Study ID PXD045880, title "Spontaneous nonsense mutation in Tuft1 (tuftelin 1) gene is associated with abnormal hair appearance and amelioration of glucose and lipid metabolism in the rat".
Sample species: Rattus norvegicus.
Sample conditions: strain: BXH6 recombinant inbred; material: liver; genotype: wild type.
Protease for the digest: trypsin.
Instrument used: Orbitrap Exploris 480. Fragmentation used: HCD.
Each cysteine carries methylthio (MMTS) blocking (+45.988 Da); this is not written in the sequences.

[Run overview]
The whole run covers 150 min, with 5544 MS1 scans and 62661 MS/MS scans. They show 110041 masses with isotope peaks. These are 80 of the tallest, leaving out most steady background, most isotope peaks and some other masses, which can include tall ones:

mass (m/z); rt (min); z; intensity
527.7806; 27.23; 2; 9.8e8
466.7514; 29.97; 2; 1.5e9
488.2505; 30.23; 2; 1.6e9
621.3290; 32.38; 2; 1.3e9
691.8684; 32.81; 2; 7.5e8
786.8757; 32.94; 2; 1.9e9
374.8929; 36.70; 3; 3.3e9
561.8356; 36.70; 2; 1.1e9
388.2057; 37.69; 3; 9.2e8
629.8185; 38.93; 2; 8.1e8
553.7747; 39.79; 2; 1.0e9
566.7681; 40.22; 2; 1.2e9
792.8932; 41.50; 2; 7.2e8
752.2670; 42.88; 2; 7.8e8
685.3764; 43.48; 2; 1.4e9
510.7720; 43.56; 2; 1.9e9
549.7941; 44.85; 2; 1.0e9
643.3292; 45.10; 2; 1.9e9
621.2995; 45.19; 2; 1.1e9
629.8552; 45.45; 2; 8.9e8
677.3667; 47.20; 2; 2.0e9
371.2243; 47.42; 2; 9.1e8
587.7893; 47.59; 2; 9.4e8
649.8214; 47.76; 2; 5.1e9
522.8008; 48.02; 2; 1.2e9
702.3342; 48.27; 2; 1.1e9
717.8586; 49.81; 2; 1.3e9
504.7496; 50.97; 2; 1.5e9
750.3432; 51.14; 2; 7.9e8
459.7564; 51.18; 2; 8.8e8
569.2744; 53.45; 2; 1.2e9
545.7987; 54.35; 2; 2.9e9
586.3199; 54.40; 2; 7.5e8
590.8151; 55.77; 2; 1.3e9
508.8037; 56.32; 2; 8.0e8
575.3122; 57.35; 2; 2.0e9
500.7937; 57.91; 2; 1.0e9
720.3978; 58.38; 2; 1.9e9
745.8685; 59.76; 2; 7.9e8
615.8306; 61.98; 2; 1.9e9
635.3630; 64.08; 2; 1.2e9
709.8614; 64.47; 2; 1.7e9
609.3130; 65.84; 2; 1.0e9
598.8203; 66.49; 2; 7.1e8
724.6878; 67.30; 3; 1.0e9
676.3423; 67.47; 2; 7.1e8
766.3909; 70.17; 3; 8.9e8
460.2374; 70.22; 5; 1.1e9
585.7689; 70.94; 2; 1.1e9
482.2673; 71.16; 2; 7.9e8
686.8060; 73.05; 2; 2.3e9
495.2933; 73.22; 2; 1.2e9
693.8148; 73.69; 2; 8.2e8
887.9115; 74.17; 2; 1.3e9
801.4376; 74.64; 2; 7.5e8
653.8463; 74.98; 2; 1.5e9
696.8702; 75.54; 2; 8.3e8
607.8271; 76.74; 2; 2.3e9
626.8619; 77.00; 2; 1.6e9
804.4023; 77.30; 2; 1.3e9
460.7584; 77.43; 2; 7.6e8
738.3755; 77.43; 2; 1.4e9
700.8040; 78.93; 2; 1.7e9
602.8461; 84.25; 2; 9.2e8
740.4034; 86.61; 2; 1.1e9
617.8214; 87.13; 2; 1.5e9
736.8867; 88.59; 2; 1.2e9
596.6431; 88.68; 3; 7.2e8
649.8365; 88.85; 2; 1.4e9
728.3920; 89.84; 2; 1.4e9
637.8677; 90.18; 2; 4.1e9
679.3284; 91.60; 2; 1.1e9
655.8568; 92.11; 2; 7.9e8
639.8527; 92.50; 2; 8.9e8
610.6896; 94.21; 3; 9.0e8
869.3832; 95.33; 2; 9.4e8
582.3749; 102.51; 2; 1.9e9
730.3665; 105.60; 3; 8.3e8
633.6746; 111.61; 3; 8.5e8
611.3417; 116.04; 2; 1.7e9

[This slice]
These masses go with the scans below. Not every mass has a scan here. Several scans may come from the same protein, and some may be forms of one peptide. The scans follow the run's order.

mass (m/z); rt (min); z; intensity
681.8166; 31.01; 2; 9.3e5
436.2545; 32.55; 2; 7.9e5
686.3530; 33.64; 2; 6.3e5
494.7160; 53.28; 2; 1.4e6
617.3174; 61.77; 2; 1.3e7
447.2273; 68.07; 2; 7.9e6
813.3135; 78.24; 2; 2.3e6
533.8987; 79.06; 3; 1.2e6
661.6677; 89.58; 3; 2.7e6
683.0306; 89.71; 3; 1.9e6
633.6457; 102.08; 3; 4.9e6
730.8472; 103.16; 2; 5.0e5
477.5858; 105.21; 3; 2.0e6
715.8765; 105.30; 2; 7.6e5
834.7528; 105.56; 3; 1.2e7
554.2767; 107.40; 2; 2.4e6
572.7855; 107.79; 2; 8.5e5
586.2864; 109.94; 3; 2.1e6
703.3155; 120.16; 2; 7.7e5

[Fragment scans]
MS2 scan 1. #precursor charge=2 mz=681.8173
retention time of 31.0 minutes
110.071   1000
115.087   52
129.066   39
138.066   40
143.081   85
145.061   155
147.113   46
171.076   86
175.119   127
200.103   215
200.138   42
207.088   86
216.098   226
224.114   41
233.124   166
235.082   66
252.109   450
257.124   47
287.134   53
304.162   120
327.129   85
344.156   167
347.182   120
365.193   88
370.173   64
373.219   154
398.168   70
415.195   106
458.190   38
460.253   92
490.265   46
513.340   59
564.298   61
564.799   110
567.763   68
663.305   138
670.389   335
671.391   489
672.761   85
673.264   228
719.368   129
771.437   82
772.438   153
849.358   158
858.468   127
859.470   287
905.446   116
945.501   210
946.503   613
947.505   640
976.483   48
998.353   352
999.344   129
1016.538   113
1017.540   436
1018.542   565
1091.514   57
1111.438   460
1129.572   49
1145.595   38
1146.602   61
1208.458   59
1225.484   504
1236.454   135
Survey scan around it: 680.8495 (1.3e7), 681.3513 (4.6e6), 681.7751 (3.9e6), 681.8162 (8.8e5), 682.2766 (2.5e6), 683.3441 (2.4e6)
Hits:
#1 AAEDAWTQSQQK	very likely
Source protein: DnaJ homolog subfamily C member 1 (Dnajc1, F1LVX1)
Peak labels: 115.087 a2 | 143.081 b2 | 147.113 y1 | 458.190 b5 | 490.265 y4 | 719.368 y6 | 905.446 y7 | 976.483 y8 | 1091.514 y9
Further peaks fit a co-eluting peptide: SGAQASSTPLSPTR (2+), giving 145.061 b2 | 175.119 y1 | 216.098 b3 | 344.156 b4 | 373.219 y3 | 415.195 b5 | 460.253 y4 | 670.389 y6 | 771.437 y7 | 858.468 y8 | 945.501 y9 | 1016.538 y10

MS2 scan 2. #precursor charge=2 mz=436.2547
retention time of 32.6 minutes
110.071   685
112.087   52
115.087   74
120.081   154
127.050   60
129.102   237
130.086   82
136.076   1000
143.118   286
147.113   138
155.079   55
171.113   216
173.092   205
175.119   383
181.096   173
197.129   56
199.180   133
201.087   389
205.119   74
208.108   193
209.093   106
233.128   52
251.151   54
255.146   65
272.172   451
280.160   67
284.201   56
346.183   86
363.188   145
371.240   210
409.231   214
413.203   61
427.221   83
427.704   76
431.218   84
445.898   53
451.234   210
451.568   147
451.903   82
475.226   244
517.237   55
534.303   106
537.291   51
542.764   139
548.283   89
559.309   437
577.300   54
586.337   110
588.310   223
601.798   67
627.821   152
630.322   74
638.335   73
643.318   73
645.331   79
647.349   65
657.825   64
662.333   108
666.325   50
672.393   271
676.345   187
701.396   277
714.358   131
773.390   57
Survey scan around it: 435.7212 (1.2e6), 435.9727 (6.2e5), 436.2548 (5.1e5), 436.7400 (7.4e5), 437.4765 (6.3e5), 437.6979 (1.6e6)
Hits:
#1 AVLIEGNR	near certain
Source protein: Ankyrin repeat domain 27 (Ankrd27, A0A8I5ZNY3)
Peak labels: 112.087 R-NH3 immonium | 143.118 a2 | 171.113 b2 | 175.119 y1 | 346.183 y3 | 475.226 y4 | 588.310 y5 | 701.396 y6

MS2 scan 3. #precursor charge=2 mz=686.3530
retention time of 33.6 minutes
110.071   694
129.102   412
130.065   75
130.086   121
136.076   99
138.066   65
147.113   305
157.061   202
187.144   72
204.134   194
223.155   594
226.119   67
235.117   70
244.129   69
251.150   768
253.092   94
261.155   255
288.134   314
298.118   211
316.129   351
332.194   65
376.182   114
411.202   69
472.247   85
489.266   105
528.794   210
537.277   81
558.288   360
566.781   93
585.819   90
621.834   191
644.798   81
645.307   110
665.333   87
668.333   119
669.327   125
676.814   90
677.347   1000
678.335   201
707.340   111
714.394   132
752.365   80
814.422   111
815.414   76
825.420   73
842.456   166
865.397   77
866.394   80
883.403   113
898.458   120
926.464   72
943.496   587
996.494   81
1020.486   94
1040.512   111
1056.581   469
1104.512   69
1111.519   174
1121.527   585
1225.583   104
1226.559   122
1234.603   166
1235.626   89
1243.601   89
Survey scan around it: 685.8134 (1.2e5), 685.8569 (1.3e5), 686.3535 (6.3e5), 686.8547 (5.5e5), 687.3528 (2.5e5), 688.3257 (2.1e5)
Hits:
#1 EWLTQRPEQGK	near certain
Source protein: ATP-dependent RNA helicase SUPV3L1, mitochondrial (Supv3l1, Q5EBA1)
Peak labels: 129.102 y1-H2O | 130.086 y1-NH3 | 147.113 y1 | 204.134 y2 | 288.134 a2 | 298.118 b2-H2O | 316.129 b2 | 332.194 y3 | 411.202 b3-H2O | 472.247 y8(2+) | 528.794 y9(2+) | 558.288 y5 | 621.834 y10(2+) | 677.347 parent-H2O(2+) | 714.394 y6 | 814.422 b6 | 825.420 y7-NH3 | 842.456 y7 | 926.464 y8-NH3 | 943.496 y8 | 1040.512 b8 | 1056.581 y9

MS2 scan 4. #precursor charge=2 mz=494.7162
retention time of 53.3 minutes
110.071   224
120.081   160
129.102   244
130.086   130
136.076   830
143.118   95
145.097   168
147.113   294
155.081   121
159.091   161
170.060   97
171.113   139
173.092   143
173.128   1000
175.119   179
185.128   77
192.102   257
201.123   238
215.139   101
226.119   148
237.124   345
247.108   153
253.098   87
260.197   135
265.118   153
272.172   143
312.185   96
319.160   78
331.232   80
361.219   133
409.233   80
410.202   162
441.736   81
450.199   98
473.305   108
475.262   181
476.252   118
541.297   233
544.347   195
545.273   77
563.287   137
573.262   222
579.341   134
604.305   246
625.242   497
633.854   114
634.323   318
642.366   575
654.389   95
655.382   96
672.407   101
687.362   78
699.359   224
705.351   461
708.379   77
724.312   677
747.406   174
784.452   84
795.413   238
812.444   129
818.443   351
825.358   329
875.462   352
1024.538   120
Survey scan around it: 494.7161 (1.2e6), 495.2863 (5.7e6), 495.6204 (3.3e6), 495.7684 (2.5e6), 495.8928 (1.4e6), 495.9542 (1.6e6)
Hits:
#1 YTVCDSVR	near certain
Source protein: Prothrombin (F2, P18292)
Peak labels: 136.076 Y immonium | 175.119 y1 | 237.124 a2 | 247.108 b2-H2O | 265.118 b2 | 361.219 y3 | 625.242 y5 | 724.312 y6 | 825.358 y7
Further peaks fit a co-eluting peptide: SINRPMLQAAAALK (3+), giving 147.113 y1 | 201.123 b2 | 260.197 y2 | 331.232 y3 | 473.305 y5 | 544.347 y6 | 672.407 y7 | 699.359 b6 | 812.444 b7

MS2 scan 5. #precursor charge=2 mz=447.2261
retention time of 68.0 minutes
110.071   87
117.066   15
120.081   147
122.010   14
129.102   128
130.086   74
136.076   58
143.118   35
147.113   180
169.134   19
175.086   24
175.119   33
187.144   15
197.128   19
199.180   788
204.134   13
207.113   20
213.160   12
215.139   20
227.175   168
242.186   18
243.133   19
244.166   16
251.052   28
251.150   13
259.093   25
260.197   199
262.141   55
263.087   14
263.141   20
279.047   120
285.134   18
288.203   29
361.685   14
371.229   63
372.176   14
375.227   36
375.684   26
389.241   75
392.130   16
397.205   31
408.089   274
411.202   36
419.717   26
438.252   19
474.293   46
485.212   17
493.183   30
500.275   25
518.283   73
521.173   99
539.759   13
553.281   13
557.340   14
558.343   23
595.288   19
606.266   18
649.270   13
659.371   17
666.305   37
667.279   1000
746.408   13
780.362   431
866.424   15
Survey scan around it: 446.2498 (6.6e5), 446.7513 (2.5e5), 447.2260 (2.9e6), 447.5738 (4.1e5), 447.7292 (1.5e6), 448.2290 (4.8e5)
Hits:
#1 LLCEELK	toss-up
#2 LICEELK	toss-up
These differ only by I and L, which have the same mass.
Source protein: SEC24 homolog C, COPII coat complex component (Sec24c, A0A0G2K626)
Peak labels, taking the likeliest candidate: 129.102 y1-H2O | 130.086 y1-NH3 | 147.113 y1 | 199.180 a2 | 215.139 internal EL-CO | 227.175 b2 | 242.186 y2-H2O | 243.133 internal EL | 251.052 internal CE-CO | 259.093 internal EE | 260.197 y2 | 263.087 internal LC | 279.047 internal CE | 371.229 y3-H2O | 372.176 internal EEL | 389.241 y3 | 392.130 internal LCE | 408.089 internal CEE | 500.275 y4-H2O | 518.283 y4 | 521.173 internal LCEE | 649.270 y5-H2O | 667.279 y5 | 780.362 y6

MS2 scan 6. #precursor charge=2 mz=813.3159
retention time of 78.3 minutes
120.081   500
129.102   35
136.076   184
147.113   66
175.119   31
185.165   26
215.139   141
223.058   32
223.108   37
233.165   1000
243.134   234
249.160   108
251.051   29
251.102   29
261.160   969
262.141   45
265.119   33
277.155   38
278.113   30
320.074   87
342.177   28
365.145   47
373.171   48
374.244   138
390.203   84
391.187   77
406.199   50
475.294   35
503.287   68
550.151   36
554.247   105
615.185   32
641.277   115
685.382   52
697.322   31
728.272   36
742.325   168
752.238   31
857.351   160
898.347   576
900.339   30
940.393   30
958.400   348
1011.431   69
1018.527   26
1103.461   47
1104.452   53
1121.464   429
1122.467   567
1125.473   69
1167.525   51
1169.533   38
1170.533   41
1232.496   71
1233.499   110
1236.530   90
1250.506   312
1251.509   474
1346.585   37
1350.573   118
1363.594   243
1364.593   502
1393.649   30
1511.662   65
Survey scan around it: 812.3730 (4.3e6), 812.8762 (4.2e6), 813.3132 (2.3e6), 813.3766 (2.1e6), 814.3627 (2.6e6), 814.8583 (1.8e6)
Hits:
#1 CTSYNIPCTSDMAK	very likely
Source protein: SEC24 homolog C, COPII coat complex component (Sec24c, A0A0G2K626)
Peak labels: 129.102 y1-H2O | 136.076 Y immonium | 147.113 y1 | 223.058 a2 | 251.051 b2 | 320.074 b3-H2O | 615.185 b5 | 728.272 b6 | 898.347 y8 | 1011.431 y9 | 1125.473 y10

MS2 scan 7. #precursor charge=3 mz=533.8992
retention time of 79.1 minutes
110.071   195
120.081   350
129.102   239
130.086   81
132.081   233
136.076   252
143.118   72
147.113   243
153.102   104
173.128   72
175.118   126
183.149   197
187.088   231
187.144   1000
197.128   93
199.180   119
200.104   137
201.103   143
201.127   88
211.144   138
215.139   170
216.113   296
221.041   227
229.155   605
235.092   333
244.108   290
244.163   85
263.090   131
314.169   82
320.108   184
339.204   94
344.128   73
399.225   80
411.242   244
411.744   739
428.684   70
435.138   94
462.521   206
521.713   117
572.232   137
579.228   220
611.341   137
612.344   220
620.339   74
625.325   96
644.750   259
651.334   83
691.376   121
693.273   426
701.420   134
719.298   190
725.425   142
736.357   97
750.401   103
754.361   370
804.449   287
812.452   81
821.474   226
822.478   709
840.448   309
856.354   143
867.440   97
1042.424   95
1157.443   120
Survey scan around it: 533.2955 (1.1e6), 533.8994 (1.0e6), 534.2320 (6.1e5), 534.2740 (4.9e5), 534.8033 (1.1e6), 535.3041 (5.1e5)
Hits:
#1 TIPMDGEHFCFTR	near certain
Source protein: Aldehyde dehydrogenase X, mitochondrial (Aldh1b1, Q66HF8)
Peak labels: 110.071 H immonium | 120.081 F immonium | 175.118 y1 | 187.144 a2 | 197.128 b2-H2O | 215.139 b2 | 344.128 internal PMD | 428.684 y6(2+) | 462.521 y11(3+) | 521.713 y8(2+) | 572.232 y4 | 579.228 y9(2+) | 644.750 y10(2+) | 693.273 y11(2+) | 719.298 y5 | 856.354 y6 | 1042.424 y8 | 1157.443 y9

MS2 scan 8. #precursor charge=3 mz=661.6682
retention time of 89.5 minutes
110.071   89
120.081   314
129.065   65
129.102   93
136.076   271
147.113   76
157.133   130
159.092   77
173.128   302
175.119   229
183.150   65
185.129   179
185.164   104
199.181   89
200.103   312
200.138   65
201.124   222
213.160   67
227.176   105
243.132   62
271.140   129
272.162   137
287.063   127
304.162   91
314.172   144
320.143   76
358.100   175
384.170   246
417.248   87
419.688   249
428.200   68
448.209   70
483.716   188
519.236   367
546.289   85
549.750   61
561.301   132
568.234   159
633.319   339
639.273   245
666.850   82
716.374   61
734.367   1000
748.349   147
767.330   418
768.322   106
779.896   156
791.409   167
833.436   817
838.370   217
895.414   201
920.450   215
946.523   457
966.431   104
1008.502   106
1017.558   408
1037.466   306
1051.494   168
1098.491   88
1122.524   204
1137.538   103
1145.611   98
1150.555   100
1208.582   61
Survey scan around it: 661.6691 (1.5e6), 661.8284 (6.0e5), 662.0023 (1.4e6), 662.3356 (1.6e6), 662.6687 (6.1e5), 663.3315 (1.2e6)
Hits:
#1 CHAPLAQAQALVTSELER	near certain
Source protein: Protein FAM136A (Fam136a, B0BN94)
Peak labels: 110.071 H immonium | 157.133 internal LA-CO | 173.128 internal VT-CO | 175.119 y1 | 185.129 internal LA | 185.164 internal LV-CO | 200.103 internal AQ | 201.124 internal VT | 213.160 internal LV | 243.132 internal EL | 271.140 internal AQA | 287.063 b2 | 304.162 y2 | 320.143 b6(2+) | 358.100 b3 | 384.170 b7(2+) | 417.248 y3 | 419.688 b8(2+) | 483.716 b9(2+) | 519.236 b10(2+) | 546.289 y4 | 568.234 b5 | 633.319 y5 | 639.273 b6 | 734.367 y6 | 767.330 b7 | 833.436 y7 | 838.370 b8 | 946.523 y8 | 966.431 b9 | 1017.558 y9 | 1037.466 b10 | 1145.611 y10 | 1150.555 b11

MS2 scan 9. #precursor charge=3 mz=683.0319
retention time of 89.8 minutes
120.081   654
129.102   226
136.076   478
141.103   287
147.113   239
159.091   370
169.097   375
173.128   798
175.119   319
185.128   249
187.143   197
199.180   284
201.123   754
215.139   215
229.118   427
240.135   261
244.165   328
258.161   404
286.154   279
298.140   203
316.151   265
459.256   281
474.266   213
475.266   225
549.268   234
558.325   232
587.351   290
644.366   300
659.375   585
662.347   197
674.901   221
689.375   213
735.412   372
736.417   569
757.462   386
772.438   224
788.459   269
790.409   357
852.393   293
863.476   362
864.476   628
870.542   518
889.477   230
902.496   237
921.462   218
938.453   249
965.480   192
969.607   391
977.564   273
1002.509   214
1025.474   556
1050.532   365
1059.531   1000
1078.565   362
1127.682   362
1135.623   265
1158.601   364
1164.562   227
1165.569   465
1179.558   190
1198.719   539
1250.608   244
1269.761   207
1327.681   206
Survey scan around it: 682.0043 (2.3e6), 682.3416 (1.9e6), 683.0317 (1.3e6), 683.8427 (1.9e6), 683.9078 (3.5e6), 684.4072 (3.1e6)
Hits:
#1 FTATAGIQVVGDDLTVTNPK	near certain
Source protein: Alpha-enolase (Eno1, P04764)
Peak labels: 120.081 F immonium | 129.102 y1-H2O | 147.113 y1 | 244.165 y2 | 459.256 y4 | 549.268 b6 | 558.325 y5 | 659.375 y6 | 662.347 b7 | 790.409 b8 | 889.477 b9 | 1002.509 y9 | 1059.531 y10 | 1158.601 y11

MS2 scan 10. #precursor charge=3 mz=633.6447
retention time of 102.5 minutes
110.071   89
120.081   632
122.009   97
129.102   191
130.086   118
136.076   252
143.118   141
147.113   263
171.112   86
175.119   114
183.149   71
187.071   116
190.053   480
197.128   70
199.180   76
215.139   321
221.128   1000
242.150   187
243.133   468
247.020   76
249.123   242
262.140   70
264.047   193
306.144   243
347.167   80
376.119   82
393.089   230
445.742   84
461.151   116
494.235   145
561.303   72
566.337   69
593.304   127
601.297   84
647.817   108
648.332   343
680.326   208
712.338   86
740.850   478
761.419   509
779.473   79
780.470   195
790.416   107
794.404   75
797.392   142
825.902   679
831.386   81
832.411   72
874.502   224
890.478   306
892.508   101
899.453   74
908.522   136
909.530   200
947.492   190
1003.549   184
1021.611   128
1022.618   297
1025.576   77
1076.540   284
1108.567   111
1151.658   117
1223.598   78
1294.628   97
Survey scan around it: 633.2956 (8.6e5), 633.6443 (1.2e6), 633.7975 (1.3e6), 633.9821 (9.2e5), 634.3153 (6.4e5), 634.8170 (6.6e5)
Hits:
#1 TFGLGEADCGLRPLFEK	near certain
Source protein: Prothrombin (F2, P18292)
Peak labels: 120.081 F immonium | 129.102 y1-H2O | 130.086 y1-NH3 | 147.113 y1 | 221.128 a2 | 249.123 b2 | 306.144 b3 | 393.089 internal ADCG | 647.817 y11(2+) | 712.338 y12(2+) | 740.850 y13(2+) | 797.392 y14(2+) | 825.902 y15(2+) | 1108.567 y9 | 1223.598 y10 | 1294.628 y11

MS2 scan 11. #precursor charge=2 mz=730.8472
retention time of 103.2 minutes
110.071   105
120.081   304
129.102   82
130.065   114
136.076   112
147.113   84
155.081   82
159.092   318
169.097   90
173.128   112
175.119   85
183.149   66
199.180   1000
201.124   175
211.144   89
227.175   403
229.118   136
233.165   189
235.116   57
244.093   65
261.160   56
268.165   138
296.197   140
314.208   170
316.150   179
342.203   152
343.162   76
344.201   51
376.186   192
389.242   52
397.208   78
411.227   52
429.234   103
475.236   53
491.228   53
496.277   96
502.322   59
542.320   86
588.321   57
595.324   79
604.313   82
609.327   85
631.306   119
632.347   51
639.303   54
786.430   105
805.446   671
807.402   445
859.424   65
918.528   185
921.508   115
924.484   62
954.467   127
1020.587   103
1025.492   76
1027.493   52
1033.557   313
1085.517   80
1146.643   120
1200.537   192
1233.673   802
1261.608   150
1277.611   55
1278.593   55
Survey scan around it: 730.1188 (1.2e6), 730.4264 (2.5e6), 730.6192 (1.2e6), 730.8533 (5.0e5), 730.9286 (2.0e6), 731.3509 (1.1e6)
Hits:
#1 FIDMFPDSSFVR	near certain
Source protein: ATP-dependent RNA helicase SUPV3L1, mitochondrial (Supv3l1, Q5EBA1)
Peak labels: 120.081 F immonium | 175.119 y1 | 233.165 a2 | 261.160 b2 | 376.186 b3 | 595.324 y5 | 807.402 y7 | 954.467 y8 | 1085.517 y9 | 1200.537 y10
Further peaks fit a co-eluting peptide: IISLDLPVAEVYK (2+), giving 147.113 y1 | 227.175 b2 | 314.208 b3 | 542.320 b5 | 609.327 y5 | 805.446 y7 | 918.528 y8 | 1033.557 y9 | 1146.643 y10 | 1233.673 y11

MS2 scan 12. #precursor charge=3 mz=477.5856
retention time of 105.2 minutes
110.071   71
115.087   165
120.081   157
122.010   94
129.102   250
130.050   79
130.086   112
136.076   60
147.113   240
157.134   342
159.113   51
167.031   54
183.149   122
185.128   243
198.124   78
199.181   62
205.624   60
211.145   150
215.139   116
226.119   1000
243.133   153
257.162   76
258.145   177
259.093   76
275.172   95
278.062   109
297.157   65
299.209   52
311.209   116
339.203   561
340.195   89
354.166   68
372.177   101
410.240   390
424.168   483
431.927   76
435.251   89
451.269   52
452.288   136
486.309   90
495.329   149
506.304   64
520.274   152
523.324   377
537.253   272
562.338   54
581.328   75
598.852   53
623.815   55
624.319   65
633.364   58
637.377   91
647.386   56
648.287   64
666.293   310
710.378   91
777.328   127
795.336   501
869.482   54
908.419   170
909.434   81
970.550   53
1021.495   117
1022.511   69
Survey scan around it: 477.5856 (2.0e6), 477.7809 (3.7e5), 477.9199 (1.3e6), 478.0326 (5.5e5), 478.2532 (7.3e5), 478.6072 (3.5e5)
Hits:
#1 LAPQILEEICQK	near certain
Source protein: APOBEC1 complementation factor (A1cf, Q923K9)
Peak labels: 129.102 y1-H2O | 130.086 y1-NH3 | 147.113 y1 | 157.134 a2 | 185.128 b2 | 198.124 internal PQ-CO | 215.139 internal LE-CO | 226.119 internal PQ | 243.133 internal LE | 257.162 y2-H2O | 258.145 y2-NH3 | 259.093 internal EE | 275.172 y2 | 278.062 internal CQ | 297.157 internal APQ | 339.203 internal PQI | 354.166 internal LEE-H2O | 372.177 internal LEE | 410.240 b4 | 424.168 y3 | 452.288 internal PQIL | 495.329 a5 | 523.324 b5 | 537.253 y4 | 581.328 internal PQILE | 623.815 y10(2+) | 624.319 y10(2+) isotope | 648.287 y5-H2O | 666.293 y5 | 777.328 y6-H2O | 795.336 y6 | 908.419 y7 | 1021.495 y8

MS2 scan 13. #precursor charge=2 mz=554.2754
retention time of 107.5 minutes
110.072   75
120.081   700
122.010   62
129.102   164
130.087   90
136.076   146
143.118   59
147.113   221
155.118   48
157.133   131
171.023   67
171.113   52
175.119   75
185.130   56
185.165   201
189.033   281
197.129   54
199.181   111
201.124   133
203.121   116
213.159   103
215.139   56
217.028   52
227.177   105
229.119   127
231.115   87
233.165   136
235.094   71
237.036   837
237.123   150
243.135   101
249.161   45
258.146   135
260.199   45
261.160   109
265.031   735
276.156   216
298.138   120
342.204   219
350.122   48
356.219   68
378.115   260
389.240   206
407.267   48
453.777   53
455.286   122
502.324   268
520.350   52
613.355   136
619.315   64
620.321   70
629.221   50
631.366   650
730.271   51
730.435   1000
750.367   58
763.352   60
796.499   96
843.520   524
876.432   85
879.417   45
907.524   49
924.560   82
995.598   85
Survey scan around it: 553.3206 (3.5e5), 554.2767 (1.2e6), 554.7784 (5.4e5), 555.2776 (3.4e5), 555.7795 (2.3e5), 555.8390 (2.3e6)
Hits:
#1 DCLVELLEK	near certain
Source protein: Queuosine 5'-phosphate N-glycosylase/hydrolase (Qng1, A6KAK3)
Peak labels: 129.102 y1-H2O | 130.087 y1-NH3 | 147.113 y1 | 185.165 internal LV-CO | 199.181 internal LL-CO | 201.124 internal VE-CO | 213.159 internal LV | 215.139 internal EL-CO | 227.177 internal LL | 229.119 internal VE | 237.036 a2 | 243.135 internal EL | 258.146 y2-H2O | 265.031 b2 | 276.156 y2 | 342.204 internal LVE | 350.122 a3 | 356.219 internal ELL | 378.115 b3 | 389.240 y3 | 455.286 internal LVEL | 502.324 y4 | 613.355 y5-H2O | 631.366 y5 | 730.435 y6 | 843.520 y7

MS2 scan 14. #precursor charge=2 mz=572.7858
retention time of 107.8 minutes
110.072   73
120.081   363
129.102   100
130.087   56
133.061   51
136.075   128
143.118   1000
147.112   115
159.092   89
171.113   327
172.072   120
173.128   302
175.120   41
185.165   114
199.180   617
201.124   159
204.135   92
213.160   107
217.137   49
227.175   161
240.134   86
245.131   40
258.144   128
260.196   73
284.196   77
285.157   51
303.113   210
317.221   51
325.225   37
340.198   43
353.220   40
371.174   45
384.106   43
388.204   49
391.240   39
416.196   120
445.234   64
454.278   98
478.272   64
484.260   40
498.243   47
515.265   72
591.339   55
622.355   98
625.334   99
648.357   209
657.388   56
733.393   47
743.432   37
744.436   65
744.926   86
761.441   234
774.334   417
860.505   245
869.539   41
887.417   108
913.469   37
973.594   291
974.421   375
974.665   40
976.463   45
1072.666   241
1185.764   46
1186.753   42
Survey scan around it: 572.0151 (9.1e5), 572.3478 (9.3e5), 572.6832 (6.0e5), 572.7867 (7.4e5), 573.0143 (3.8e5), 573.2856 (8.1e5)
Hits:
#1 GISICFSMLK	near certain
Source protein: Exportin 7 (Xpo7, F1LQM9)
Peak labels: 120.081 F immonium | 129.102 y1-H2O | 130.087 y1-NH3 | 143.118 a2 | 147.112 y1 | 171.113 b2 | 240.134 b3-H2O | 258.144 b3 | 260.196 y2 | 353.220 b4-H2O | 384.106 internal CFS | 391.240 y3 | 478.272 y4 | 625.334 y5 | 774.334 y6 | 887.417 y7
Further peaks fit a co-eluting peptide: LLGNMIVIVLGHHLGK (3+), giving 204.135 y2 | 227.175 b2 | 284.196 b3 | 317.221 y3 | 454.278 y4 | 591.339 y5 | 648.357 y6 | 761.441 y7 | 860.505 y8 | 973.594 y9 | 1072.666 y10

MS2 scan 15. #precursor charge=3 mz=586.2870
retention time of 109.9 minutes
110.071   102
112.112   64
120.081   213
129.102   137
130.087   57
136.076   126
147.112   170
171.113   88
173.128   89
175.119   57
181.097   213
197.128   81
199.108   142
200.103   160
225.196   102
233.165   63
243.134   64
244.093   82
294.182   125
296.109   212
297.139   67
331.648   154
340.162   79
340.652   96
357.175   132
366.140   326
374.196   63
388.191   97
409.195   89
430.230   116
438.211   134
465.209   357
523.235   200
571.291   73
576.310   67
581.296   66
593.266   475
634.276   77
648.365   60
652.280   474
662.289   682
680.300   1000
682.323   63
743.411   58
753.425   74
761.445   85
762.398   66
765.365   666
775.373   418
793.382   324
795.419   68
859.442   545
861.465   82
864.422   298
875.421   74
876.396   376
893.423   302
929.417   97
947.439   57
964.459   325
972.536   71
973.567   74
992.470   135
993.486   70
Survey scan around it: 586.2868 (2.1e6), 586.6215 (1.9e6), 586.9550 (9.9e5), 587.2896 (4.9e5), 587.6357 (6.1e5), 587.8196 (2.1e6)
Hits:
#1 (ac)-ADHVQSLAQLENLCK	near certain
Source protein: a variant or close relative of Exportin 7 (Xpo7, F1LQM9)
Peak labels: 110.071 H immonium | 129.102 y1-H2O | 130.087 y1-NH3 | 147.112 y1 | 200.103 internal AQ | 243.134 internal LE | 244.093 internal EN | 296.109 y2 | 297.139 b5(2+) | 331.648 b6-H2O(2+) | 340.652 b6(2+) | 357.175 internal LEN | 366.140 b3 | 388.191 b7-H2O(2+) | 409.195 y3 | 438.211 y7-H2O(2+) | 465.209 b4 | 523.235 y4 | 593.266 b5 | 634.276 y5-H2O | 652.280 y5 | 662.289 b6-H2O | 680.300 b6 | 765.365 y6 | 775.373 b7-H2O | 793.382 b7 | 864.422 b8 | 875.421 y7-H2O | 876.396 y7-NH3 | 893.423 y7 | 947.439 y8-NH3 | 964.459 y8 | 992.470 b9

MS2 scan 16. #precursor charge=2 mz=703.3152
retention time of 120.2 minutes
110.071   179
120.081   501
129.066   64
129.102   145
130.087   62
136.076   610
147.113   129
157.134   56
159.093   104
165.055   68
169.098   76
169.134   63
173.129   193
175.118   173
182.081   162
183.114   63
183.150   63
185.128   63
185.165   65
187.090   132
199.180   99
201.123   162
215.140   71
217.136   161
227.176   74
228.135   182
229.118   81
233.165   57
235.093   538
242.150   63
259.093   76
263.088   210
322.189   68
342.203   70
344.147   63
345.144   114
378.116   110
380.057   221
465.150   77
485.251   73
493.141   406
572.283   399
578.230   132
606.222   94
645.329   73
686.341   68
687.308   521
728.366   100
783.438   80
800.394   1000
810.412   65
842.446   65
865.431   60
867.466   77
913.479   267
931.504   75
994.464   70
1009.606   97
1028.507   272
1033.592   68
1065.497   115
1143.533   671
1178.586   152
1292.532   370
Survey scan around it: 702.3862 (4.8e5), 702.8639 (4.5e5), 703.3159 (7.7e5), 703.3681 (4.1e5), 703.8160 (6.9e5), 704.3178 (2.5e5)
Hits:
#1 LCDDILDSYFR	near certain
Source protein: Metaxin (Mtx3, A0ABK0LPS2)
Peak labels: 120.081 F immonium | 136.076 Y immonium | 175.118 y1 | 199.180 internal IL-CO | 201.123 internal DI-CO | 227.176 internal IL | 229.118 internal DI | 235.093 a2 | 263.088 b2 | 322.189 y2 | 342.203 internal DIL | 344.147 internal DDI | 378.116 b3 | 380.057 internal CDD | 465.150 a4 | 485.251 y3 | 493.141 b4 | 572.283 y4 | 578.230 a5 | 606.222 b5 | 687.308 y5 | 800.394 y6 | 913.479 y7 | 1028.507 y8 | 1143.533 y9 | 1292.532 y10

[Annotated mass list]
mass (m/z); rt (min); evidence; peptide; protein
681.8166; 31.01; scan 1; AAEDAWTQSQQK; Dnajc1
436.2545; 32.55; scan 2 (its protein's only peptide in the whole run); AVLIEGNR; Ankrd27 (rests on one peptide)
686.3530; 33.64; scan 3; EWLTQRPEQGK; Supv3l1
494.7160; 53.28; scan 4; YTVCDSVR; F2
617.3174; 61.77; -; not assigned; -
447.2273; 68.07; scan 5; LLCEELK (I or L uncertain); Sec24c
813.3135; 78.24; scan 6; CTSYNIPCTSDMAK; Sec24c
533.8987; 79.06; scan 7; TIPMDGEHFCFTR; Aldh1b1
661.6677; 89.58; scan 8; CHAPLAQAQALVTSELER; Fam136a
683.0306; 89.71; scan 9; FTATAGIQVVGDDLTVTNPK; Eno1
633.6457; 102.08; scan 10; TFGLGEADCGLRPLFEK; F2
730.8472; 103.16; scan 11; FIDMFPDSSFVR; Supv3l1
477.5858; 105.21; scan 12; LAPQILEEICQK; A1cf
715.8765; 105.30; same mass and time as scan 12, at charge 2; LAPQILEEICQK; A1cf
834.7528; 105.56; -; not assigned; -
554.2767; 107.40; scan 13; DCLVELLEK; Qng1
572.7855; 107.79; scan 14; GISICFSMLK; Xpo7
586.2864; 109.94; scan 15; (ac)-ADHVQSLAQLENLCK; a variant or close relative of Xpo7
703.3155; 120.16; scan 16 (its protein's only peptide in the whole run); LCDDILDSYFR; Mtx3 (rests on one peptide)

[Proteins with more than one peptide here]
- Scans 3 and 11: 2 peptides of ATP-dependent RNA helicase SUPV3L1, mitochondrial (Supv3l1, Q5EBA1). These scans cover residues 645-656 and 751-761 of its 776 residues.
- Scans 4 and 10: 2 peptides of Prothrombin (F2, P18292). These scans cover residues 88-95 and 324-340 of its 617 residues.
- Scans 5 and 6: 2 peptides of SEC24 homolog C, COPII coat complex component (Sec24c, A0A0G2K626). These scans cover residues 400-413 and 546-552 of its 1118 residues.
- Scans 14 and 15: 2 peptides of Exportin 7 (Xpo7, F1LQM9) or of its close relatives.